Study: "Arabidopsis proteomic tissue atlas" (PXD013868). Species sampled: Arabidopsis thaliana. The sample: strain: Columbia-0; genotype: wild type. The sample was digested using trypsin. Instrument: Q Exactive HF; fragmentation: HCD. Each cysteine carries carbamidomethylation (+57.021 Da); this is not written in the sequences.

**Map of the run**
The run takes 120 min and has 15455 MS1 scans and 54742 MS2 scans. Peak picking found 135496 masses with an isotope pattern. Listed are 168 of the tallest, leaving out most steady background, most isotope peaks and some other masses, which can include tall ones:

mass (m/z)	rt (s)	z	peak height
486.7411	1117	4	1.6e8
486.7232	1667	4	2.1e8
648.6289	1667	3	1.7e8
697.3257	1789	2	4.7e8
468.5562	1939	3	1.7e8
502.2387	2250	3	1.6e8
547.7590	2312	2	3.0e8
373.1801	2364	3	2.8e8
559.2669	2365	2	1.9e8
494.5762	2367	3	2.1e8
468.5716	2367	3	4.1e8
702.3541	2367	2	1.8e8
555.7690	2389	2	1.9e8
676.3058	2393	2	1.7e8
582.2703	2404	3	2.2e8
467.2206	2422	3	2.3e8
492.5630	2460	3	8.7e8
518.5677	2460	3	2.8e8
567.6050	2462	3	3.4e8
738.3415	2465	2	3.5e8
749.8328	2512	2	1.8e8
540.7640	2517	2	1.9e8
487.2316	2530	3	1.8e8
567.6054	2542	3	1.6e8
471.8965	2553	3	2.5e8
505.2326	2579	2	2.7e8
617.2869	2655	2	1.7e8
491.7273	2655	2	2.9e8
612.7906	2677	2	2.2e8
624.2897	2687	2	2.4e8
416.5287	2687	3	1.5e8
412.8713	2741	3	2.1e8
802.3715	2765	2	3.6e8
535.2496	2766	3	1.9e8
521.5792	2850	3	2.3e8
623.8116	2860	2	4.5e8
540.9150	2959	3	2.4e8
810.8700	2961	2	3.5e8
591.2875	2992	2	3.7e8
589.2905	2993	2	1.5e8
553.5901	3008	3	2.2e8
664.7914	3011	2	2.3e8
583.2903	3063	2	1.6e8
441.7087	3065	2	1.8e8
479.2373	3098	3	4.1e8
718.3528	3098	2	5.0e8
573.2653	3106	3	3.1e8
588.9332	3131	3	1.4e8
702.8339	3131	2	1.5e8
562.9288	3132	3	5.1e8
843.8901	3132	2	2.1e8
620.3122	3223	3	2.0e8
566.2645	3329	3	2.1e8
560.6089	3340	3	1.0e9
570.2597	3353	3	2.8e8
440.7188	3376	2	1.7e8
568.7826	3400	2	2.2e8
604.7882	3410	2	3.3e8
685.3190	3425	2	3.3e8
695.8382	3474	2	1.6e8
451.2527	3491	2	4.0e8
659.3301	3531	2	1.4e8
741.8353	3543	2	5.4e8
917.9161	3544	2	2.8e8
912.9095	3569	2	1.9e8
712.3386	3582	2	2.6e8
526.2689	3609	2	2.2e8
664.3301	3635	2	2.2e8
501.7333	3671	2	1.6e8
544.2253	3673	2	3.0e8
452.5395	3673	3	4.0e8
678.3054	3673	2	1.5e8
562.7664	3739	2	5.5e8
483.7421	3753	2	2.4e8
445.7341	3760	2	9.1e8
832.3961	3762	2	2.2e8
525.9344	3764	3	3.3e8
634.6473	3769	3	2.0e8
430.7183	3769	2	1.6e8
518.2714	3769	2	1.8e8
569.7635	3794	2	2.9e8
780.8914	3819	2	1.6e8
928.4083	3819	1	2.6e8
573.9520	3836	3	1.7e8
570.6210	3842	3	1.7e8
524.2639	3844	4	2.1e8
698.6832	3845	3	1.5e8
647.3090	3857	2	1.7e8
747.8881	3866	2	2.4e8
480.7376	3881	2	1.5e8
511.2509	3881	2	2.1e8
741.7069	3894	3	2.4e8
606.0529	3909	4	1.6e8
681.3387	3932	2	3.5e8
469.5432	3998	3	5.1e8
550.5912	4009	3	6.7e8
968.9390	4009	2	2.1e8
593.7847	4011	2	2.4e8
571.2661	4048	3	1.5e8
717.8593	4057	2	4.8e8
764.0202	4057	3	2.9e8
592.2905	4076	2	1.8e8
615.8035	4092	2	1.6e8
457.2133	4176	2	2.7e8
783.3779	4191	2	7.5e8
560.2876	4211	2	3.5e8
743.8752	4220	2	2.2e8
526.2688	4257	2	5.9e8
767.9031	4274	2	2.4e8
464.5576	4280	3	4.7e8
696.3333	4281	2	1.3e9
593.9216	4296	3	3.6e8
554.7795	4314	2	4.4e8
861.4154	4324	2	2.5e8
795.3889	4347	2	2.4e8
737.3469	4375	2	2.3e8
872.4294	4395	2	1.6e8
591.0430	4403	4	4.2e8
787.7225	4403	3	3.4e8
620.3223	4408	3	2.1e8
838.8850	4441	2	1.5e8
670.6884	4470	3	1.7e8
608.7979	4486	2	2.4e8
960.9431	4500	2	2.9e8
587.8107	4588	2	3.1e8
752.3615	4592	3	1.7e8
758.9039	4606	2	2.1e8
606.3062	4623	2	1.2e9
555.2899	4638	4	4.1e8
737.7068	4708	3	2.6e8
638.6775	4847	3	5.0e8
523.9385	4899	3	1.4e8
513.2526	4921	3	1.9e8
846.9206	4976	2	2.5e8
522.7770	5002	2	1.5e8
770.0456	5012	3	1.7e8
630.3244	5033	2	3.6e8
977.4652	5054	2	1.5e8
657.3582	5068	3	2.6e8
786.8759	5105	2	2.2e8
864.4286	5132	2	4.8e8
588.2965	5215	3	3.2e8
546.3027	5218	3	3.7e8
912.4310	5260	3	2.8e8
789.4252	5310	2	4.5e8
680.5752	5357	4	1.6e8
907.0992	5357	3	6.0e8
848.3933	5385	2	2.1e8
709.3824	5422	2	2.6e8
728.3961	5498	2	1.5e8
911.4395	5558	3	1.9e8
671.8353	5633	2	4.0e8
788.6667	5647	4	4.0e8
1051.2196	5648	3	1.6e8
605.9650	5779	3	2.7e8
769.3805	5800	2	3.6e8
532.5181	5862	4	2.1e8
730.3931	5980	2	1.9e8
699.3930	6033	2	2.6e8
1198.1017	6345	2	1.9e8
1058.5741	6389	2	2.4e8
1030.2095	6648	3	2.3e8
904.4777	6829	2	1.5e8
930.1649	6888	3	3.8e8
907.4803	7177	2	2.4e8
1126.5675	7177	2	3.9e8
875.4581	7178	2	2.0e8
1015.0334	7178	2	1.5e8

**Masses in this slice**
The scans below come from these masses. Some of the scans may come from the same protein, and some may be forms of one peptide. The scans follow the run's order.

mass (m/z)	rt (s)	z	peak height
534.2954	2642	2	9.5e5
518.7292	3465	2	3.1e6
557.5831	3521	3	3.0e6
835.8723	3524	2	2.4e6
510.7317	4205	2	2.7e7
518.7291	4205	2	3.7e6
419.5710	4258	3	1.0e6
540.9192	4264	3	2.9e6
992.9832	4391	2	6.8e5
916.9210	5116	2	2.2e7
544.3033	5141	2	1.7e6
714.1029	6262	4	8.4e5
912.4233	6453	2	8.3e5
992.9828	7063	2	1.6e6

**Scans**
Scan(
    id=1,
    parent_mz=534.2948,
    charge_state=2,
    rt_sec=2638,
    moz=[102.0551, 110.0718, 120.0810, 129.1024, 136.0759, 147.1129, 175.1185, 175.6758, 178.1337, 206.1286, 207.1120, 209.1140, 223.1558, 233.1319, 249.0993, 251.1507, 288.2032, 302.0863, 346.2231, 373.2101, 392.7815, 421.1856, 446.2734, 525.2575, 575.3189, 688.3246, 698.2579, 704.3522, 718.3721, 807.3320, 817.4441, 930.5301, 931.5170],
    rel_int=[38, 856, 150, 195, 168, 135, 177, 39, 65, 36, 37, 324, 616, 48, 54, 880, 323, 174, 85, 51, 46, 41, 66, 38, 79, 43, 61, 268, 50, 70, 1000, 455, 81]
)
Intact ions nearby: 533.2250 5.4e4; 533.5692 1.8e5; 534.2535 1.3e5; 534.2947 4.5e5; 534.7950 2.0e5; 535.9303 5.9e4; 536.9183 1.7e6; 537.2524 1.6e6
Marked peaks: 102.06 immonium E | 110.07 immonium H | 175.12 y1 | 223.16 a2 | 251.15 b2 | 346.22 b3-H2O | 446.27 y4 | 575.32 y5 | 704.35 y6 | 817.44 y7 | 930.53 y8
Sequences that fit:
1. HLIEEAISR 0.99
Protein: Probable protein phosphatase 2C 58 (At4g28400, Q93YW5)

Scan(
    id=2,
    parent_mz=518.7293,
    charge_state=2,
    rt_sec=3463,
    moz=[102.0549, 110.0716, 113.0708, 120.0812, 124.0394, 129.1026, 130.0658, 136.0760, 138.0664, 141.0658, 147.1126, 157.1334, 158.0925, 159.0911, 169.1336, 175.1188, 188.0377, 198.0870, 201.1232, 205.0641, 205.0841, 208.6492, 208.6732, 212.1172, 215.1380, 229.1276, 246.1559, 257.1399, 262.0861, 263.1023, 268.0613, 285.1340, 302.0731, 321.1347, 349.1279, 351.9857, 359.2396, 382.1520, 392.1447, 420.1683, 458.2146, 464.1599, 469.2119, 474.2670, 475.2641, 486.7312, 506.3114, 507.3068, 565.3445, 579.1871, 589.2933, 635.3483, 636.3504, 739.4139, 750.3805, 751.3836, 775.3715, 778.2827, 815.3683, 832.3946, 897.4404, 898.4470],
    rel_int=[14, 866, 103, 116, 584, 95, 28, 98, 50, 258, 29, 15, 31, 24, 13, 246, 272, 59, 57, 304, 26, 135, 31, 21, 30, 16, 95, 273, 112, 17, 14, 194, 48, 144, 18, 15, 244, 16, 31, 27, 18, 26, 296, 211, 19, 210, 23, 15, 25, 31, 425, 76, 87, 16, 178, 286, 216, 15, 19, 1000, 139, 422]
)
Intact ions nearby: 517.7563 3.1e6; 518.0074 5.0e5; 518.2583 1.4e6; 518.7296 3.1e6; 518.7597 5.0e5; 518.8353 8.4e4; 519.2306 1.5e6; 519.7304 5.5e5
Marked peaks: 141.07 b2-CH4SO | 158.09 y1-NH3 | 159.09 immonium W | 175.12 y1 | 198.09 b3-CH4SO | 205.06 b2 | 229.13 y2-NH3 | 246.16 y2 | 262.09 b3 | 359.24 y3 | 474.27 y4 | 486.73 p-CH4SO++ | 589.29 y5 | 775.37 y6 | 815.37 y7-NH3 | 832.39 y7
Sequences that fit:
1. GM[+15.9949]GWDDLAR 0.99
Protein: hypothetical protein (AT9943_LOCUS21765, A0A7G2FJE9)

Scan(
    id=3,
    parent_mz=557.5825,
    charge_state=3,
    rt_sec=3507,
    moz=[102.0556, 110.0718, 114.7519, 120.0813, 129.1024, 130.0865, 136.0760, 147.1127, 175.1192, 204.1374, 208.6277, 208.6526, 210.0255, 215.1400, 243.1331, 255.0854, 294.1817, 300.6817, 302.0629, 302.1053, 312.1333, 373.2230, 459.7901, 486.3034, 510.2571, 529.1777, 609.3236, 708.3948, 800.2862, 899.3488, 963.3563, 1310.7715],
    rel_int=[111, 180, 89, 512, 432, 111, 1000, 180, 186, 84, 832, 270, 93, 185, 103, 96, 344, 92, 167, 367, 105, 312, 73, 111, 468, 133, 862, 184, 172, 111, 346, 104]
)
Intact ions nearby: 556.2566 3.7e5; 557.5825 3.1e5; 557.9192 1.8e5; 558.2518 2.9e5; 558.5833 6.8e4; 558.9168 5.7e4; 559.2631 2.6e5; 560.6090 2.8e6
Marked peaks: 102.06 immonium E | 110.07 immonium H | 120.08 immonium F | 129.10 y1-H2O | 130.09 y1-NH3 | 136.08 immonium Y | 147.11 y1 | 294.18 y2 | 312.13 b3 | 510.26 y4 | 609.32 y5 | 708.39 y6 | 800.29 b7 | 899.35 b8-CH4SO | 963.36 b8
Sequences that fit:
1. SSHPM[+15.9949]EDYVVSEFK 0.99
Protein: Probable protein phosphatase 2C 58 (At4g28400, Q93YW5)

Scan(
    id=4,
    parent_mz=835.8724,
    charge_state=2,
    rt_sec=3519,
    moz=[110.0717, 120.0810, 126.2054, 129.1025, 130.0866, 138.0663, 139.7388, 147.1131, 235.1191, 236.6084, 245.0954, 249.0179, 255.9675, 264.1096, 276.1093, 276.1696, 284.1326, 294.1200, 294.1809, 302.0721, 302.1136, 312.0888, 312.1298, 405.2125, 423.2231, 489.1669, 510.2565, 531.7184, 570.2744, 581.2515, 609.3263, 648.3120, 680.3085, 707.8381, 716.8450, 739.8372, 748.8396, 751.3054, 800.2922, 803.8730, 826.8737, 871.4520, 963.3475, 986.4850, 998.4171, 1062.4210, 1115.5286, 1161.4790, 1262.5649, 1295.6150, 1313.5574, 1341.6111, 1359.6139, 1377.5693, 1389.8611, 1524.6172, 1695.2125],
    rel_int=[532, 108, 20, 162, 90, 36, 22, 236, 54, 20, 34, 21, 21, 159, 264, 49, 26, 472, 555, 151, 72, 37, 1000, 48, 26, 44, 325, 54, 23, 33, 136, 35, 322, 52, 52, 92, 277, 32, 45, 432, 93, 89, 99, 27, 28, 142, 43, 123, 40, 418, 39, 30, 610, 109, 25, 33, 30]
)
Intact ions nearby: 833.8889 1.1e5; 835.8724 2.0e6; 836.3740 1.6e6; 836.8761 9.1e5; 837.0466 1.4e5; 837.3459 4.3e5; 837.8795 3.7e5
The same neutral mass as scan 3, in a different charge state and at about the same time. The peaks in common include scan 3's b3, b7, b8, y1, y2, y4 and y5.
Marked peaks: 110.07 immonium H | 120.08 immonium F | 129.10 y1-H2O | 130.09 y1-NH3 | 147.11 y1 | 235.12 internal HP | 245.10 internal PM[+15.9949] | 276.17 y2-H2O | 284.13 a3 | 294.12 b3-H2O | 294.18 y2 | 312.13 b3 | 405.21 y3-H2O | 423.22 y3 | 489.17 internal PM[+15.9949]ED | 510.26 y4 | 531.72 b9++ | 581.25 b10++ | 609.33 y5 | 648.31 y11-CH4SO++ | 680.31 y11++ | 716.85 y12-CH4SO++ | 739.84 y12-H2O++ | 748.84 y12++ | 800.29 b7 | 803.87 p-CH4SO++ | 826.87 p-H2O++ | 871.45 y7 | 963.35 b8 | 986.49 y8 | 998.42 b9-CH4SO | 1062.42 b9 | 1115.53 y9 | 1161.48 b10 | 1262.56 y10 | 1295.62 y11-CH4SO | 1313.56 b12-CH4SO | 1341.61 y11-H2O | 1359.61 y11 | 1377.57 b12 | 1524.62 b13
Sequences that fit:
1. SSHPM[+15.9949]EDYVVSEFK 0.99
Protein: Probable protein phosphatase 2C 58 (At4g28400, Q93YW5)

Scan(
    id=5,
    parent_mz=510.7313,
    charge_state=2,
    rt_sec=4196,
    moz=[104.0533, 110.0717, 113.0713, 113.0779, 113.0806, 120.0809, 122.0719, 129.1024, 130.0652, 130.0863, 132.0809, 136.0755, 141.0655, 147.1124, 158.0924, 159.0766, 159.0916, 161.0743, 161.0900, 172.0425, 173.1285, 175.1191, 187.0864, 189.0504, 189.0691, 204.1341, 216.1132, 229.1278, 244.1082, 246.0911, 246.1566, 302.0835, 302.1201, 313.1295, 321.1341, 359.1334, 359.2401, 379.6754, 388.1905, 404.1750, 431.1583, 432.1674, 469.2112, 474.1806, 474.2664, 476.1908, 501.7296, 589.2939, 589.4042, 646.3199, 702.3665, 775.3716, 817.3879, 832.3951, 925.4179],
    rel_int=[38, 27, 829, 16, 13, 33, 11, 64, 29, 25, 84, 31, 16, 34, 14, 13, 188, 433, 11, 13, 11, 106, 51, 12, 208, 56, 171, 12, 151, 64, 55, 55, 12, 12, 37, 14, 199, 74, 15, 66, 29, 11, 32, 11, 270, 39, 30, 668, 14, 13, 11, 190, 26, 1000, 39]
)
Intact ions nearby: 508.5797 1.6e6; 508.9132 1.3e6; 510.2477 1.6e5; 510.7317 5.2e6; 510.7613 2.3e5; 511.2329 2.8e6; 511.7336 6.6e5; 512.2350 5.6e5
Compared with scan 2, this peptide measures about 16.00 Da lighter. Recurring here: that scan's y1, y2, y3, y4, y5, y6 and y7. Shifted by that mass: that scan's b2 to 189.07, b3 to 246.09.
Marked peaks: 104.05 immonium M | 158.09 y1-NH3 | 159.09 immonium W | 161.07 a2 | 175.12 y1 | 189.07 b2 | 216.11 internal GW-CO | 229.13 y2-NH3 | 244.11 internal GW | 246.09 b3 | 246.16 y2 | 359.13 internal GWD | 359.24 y3 | 379.68 y6-NH3++ | 388.19 y6++ | 404.18 a4 | 432.17 b4 | 474.27 y4 | 501.73 p-H2O++ | 589.29 y5 | 775.37 y6 | 832.40 y7
Sequences that fit:
1. GMGWDDLAR 0.99
Protein: hypothetical protein (AT9943_LOCUS21765, A0A7G2FJE9)

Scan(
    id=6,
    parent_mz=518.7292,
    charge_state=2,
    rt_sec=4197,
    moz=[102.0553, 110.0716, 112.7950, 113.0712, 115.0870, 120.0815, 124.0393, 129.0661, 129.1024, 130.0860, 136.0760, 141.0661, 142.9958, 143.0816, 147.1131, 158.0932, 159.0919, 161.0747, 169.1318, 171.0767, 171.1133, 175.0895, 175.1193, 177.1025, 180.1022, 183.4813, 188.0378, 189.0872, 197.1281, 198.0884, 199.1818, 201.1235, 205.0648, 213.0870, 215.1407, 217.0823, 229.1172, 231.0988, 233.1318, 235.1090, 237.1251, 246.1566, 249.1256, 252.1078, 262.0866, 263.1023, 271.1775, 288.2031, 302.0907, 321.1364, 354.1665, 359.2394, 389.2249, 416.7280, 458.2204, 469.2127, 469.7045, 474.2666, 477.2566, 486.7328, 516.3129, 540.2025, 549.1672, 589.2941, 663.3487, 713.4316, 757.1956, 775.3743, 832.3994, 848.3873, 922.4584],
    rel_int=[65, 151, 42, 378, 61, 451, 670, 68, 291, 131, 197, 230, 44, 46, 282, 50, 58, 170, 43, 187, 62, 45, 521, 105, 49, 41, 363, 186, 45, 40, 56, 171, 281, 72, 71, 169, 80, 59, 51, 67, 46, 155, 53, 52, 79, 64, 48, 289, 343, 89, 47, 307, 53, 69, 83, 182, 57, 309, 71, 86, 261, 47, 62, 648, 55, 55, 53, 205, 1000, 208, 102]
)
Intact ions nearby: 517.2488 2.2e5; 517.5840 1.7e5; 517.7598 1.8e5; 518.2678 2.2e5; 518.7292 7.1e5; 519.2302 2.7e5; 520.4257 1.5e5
Same precursor as scan 2, but 12 min later. Shared peaks include scan 2's b3, y1, y2, y3, y4, y5, y6 and y7.
Marked peaks: 141.07 b2-CH4SO | 158.09 y1-NH3 | 159.09 immonium W | 175.12 y1 | 198.09 b3-CH4SO | 205.06 b2 | 246.16 y2 | 262.09 b3 | 359.24 y3 | 474.27 y4 | 486.73 p-CH4SO++ | 589.29 y5 | 775.37 y6 | 832.40 y7
Sequences that fit:
1. GM[+15.9949]GWDDLAR 0.99
Protein: hypothetical protein (AT9943_LOCUS21765, A0A7G2FJE9)

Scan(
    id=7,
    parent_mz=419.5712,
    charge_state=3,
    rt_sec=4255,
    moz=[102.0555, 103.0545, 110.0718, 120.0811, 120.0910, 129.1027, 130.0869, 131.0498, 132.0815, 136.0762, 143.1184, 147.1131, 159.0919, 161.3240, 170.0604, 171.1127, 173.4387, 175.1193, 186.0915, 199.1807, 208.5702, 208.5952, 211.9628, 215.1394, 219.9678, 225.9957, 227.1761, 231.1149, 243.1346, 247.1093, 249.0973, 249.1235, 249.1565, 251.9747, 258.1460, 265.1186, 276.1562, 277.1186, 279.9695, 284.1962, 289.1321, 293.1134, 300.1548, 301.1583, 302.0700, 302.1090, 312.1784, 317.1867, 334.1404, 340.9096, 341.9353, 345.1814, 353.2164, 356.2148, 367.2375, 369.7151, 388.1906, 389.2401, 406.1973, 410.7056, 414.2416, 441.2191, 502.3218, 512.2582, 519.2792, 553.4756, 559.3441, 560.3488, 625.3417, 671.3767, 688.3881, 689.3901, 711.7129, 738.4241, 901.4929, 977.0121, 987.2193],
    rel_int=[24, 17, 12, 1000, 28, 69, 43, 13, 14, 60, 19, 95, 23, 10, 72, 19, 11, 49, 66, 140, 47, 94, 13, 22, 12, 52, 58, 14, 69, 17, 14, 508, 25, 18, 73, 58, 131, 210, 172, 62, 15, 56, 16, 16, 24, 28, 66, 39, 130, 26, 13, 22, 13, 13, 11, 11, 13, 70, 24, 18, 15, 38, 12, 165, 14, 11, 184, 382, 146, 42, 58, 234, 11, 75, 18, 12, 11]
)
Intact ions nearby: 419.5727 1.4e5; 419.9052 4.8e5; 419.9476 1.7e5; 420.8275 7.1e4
Marked peaks: 102.06 immonium E | 110.07 immonium H | 136.08 immonium Y | 175.12 y1 | 199.18 a2 | 227.18 b2 | 312.18 y2 | 356.21 b3 | 369.72 y6++ | 441.22 y3 | 512.26 y4 | 519.28 b4 | 625.34 y5 | 738.42 y6 | 901.49 y7
Sequences that fit:
1. LLEYIIAEHR 0.99
Protein: ABC transporter I family member 1 (ABCI1, Q9C8T1)

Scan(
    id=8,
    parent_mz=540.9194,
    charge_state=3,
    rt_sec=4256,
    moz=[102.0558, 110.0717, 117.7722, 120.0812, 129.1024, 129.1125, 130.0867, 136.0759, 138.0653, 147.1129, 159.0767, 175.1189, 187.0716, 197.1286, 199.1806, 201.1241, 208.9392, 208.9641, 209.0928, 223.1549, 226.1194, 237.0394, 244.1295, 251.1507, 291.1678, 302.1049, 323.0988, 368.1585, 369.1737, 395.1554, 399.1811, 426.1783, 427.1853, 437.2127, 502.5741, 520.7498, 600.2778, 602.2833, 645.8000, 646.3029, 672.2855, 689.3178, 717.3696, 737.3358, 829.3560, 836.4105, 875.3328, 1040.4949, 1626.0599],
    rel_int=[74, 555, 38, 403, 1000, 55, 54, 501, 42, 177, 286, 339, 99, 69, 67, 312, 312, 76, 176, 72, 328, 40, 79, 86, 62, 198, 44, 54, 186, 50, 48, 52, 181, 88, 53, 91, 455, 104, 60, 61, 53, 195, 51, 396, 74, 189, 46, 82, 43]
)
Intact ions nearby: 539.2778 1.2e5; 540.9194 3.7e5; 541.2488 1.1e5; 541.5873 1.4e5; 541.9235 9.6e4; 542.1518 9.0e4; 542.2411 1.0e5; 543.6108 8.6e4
Marked peaks: 110.07 immonium H | 120.08 immonium F | 129.11 immonium R | 136.08 immonium Y | 175.12 y1 | 226.12 b2-H2O | 244.13 b2 | 368.16 internal YGF | 369.17 y5++ | 395.16 internal SSYG | 437.21 y3 | 502.57 y12+++ | 520.75 y8++ | 600.28 y4 | 602.28 y9++ | 645.80 y10++ | 646.30 y10++ 13C | 689.32 y11++ | 737.34 y5 | 836.41 y6 | 1040.49 y8
Sequences that fit:
1. DKSSYGFVHYFDR 0.99
Protein: Oligouridylate-binding protein 1C (UBP1C, Q9LJH8) (or a close relative)

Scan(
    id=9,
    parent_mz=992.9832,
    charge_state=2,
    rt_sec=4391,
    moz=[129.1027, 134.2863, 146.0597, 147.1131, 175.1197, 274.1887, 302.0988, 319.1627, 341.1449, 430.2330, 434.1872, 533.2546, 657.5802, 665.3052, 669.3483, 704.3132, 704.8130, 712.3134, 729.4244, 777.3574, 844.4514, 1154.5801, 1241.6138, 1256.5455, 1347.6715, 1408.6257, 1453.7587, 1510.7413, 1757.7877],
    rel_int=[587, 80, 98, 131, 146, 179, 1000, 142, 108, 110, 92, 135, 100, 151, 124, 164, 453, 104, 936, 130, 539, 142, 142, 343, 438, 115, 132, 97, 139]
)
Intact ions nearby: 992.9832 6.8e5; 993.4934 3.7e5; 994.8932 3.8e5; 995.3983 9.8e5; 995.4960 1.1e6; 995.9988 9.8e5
Marked peaks: 175.12 y1 | 274.19 y2 | 430.23 b4 | 704.81 b13-H2O++ | 729.42 y7 | 844.45 y8 | 1154.58 y10 | 1241.61 y11 | 1256.55 b11 | 1408.63 b13-H2O | 1757.79 y16
Sequences that fit:
1. KVSDEANSYFN[+0.9840]GLGVEVR 0.90
Protein: Aminopeptidase P1 (APP1, F4JQH3)

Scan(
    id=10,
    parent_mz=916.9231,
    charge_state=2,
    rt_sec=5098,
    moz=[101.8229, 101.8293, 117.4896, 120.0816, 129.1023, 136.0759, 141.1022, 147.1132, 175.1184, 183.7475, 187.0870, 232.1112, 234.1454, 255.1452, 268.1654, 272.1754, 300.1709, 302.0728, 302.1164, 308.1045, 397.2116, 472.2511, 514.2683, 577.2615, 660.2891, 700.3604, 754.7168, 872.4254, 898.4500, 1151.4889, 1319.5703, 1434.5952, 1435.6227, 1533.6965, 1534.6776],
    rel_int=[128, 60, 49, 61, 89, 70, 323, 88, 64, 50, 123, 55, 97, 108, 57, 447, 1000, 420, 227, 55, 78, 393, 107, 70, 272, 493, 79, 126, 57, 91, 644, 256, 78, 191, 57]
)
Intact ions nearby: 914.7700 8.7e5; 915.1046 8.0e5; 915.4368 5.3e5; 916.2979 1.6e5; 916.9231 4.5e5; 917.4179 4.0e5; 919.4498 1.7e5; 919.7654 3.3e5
Marked peaks: 129.10 y1-H2O | 136.08 immonium Y | 147.11 y1 | 234.15 y2 | 272.18 a2 | 300.17 b2 | 397.21 y3 | 514.27 b4 | 660.29 y11++ | 1151.49 y9 | 1319.57 y11 | 1434.60 y12 | 1533.70 y13
Sequences that fit:
1. LWVDPASCCYALYSK 0.99
Protein: Aminopeptidase P1 (APP1, F4JQH3)

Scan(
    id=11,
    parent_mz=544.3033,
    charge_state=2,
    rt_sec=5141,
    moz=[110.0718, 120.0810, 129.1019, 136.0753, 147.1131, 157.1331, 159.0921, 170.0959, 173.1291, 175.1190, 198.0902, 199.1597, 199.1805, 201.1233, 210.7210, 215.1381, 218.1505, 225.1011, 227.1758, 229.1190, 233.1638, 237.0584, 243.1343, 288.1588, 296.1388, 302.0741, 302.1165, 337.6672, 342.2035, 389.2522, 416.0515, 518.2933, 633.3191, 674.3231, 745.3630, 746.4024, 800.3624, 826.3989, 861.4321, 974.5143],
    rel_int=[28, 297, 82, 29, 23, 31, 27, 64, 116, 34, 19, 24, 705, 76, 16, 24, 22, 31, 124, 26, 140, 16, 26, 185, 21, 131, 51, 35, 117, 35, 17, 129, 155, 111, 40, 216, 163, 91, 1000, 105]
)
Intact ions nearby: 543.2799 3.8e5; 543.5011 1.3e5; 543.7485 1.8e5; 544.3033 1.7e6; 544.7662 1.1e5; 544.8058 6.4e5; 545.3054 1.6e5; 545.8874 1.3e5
Marked peaks: 175.12 y1 | 199.18 a2 | 201.12 internal ID-CO | 215.14 internal LT | 227.18 b2 | 229.12 internal ID | 243.13 internal EL | 342.20 b3 | 389.25 y3 | 518.29 y4 | 633.32 y5 | 746.40 y6 | 861.43 y7 | 974.51 y8
Sequences that fit:
1. LIDLDELTR 0.99
Protein: Aminopeptidase P1 (APP1, F4JQH3)

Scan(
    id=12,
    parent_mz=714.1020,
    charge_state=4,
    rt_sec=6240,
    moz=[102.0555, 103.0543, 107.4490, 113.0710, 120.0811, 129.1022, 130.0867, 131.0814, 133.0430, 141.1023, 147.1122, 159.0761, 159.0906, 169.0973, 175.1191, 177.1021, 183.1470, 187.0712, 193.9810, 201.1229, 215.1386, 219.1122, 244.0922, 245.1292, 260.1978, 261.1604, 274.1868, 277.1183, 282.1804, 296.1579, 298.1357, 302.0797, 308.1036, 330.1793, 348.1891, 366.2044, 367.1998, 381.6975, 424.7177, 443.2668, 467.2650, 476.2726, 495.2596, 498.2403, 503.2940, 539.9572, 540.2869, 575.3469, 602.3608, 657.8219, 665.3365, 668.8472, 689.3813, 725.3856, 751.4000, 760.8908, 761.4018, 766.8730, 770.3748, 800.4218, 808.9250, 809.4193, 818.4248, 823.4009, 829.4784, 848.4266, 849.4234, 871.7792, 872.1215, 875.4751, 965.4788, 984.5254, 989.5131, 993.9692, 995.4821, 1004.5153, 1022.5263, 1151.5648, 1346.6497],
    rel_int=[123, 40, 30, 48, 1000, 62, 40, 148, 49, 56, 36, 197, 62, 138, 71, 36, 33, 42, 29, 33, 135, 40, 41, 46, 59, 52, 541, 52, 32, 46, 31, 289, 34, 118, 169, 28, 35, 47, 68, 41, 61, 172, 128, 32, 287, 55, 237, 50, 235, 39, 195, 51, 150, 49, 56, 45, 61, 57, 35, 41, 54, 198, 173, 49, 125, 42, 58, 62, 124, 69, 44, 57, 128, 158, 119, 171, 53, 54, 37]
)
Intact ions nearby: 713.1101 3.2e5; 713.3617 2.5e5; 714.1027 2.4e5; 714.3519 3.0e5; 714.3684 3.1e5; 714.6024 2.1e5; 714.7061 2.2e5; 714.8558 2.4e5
Marked peaks: 102.06 immonium E | 120.08 immonium F | 129.10 y1-H2O | 130.09 y1-NH3 | 133.04 immonium C(cam) | 147.11 y1 | 219.11 b2 | 244.09 internal GEG | 260.20 y2 | 476.27 y4 | 575.35 y5 | 689.38 y6 | 766.87 b13++ | 800.42 y7-H2O | 818.42 y7 | 823.40 b14++ | 965.48 b9 | 1004.52 y9-H2O | 1022.53 y9 | 1151.56 y10
Sequences that fit:
1. FAPHEGTKPFICFIGEGFENVSELK 0.99
Protein: Ribosome production factor 2 homolog (At3g23620, Q9LUG5)
Probable co-eluting peptide: RPTYFPIEFCNLVSLQR, charge 3, m/z 714.04; its peaks: 175.12 y1 | 503.29 y4 | 602.36 y5 | 665.34 b5 | 875.48 b7

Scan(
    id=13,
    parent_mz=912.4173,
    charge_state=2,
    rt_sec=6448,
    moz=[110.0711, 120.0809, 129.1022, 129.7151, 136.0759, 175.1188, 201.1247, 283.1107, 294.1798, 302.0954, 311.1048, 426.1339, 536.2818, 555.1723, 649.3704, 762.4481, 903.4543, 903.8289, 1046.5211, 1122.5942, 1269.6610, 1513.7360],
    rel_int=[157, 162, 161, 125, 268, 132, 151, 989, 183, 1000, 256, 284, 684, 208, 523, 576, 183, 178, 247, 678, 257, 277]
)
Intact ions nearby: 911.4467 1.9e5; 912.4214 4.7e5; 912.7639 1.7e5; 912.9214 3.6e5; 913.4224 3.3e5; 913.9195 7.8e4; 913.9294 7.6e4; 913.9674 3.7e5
Marked peaks: 120.08 immonium F | 129.10 y1-H2O | 136.08 immonium Y | 201.12 internal SI | 283.11 a2 | 294.18 y2 | 311.10 b2 | 426.13 b3 | 536.28 y4 | 555.17 b4 | 649.37 y5 | 762.45 y6 | 1122.59 y9 | 1269.66 y10 | 1513.74 y12
Sequences that fit:
1. M[+15.9949]YDEFCSILLNQFK 0.99
Protein: hypothetical protein (AT9943_LOCUS21765, A0A7G2FJE9)

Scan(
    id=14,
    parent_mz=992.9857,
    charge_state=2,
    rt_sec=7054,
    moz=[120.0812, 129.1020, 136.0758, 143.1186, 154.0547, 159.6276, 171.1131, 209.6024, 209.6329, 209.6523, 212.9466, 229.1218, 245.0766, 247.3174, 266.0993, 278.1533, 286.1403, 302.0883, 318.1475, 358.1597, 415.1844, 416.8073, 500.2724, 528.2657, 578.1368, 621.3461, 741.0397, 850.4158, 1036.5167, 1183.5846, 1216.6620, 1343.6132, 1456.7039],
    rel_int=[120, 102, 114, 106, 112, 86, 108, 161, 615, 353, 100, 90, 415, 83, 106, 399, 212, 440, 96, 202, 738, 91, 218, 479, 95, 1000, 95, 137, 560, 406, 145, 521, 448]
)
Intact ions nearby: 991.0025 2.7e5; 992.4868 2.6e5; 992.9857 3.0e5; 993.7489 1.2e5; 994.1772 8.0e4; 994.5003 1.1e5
Marked peaks: 120.08 immonium F | 129.10 y1-H2O | 143.12 a2 | 171.11 b2 | 245.08 internal DE | 278.15 y2 | 286.14 b3 | 358.16 internal IDE | 415.18 b4 | 500.27 a5 | 528.27 b5 | 621.35 y5 | 850.42 y7 | 1036.52 y9 | 1183.58 y10 | 1343.61 y11 | 1456.70 y12
Sequences that fit:
1. GIDEIICFSVNDPFVMK via the M+1 peak 0.99
Protein: Peroxiredoxin-2C (PRXIIC, Q9SRZ4) (or a close relative)

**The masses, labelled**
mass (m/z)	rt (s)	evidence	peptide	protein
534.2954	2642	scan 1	HLIEEAISR	At4g28400
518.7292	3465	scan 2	GM[+15.9949]GWDDLAR	hypothetical protein (A0A7G2FJE9)
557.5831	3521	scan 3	SSHPM[+15.9949]EDYVVSEFK	At4g28400
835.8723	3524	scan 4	SSHPM[+15.9949]EDYVVSEFK	At4g28400
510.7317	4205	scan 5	GMGWDDLAR	hypothetical protein (A0A7G2FJE9)
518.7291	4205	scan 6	GM[+15.9949]GWDDLAR	hypothetical protein (A0A7G2FJE9)
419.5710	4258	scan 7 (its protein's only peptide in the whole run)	LLEYIIAEHR	ABCI1 (rests on one peptide)
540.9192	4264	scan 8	DKSSYGFVHYFDR	UBP1C (or a close relative)
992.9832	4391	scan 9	KVSDEANSYFN[+0.9840]GLGVEVR	APP1
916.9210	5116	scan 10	LWVDPASCCYALYSK	APP1
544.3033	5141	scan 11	LIDLDELTR	APP1
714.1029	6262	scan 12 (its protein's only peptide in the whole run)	FAPHEGTKPFICFIGEGFENVSELK	At3g23620 (rests on one peptide)
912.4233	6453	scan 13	M[+15.9949]YDEFCSILLNQFK	hypothetical protein (A0A7G2FJE9)
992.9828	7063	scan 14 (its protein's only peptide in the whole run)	GIDEIICFSVNDPFVMK via the M+1 peak	PRXIIC (or a close relative) (rests on one peptide)

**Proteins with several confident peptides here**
- Scans 1, 3 and 4: 2 peptides of Probable protein phosphatase 2C 58 (At4g28400, Q93YW5). These scans cover residues 45-58 and 261-269 of its 283 residues.
- Scans 2, 5, 6 and 13: 2 peptides of hypothetical protein (AT9943_LOCUS21765, A0A7G2FJE9). These scans cover residues 298-311 and 401-409 of its 1366 residues.
- Scans 9, 10 and 11: 3 peptides of Aminopeptidase P1 (APP1, F4JQH3). These scans cover residues 231-248, 292-306 and 597-605 of its 645 residues.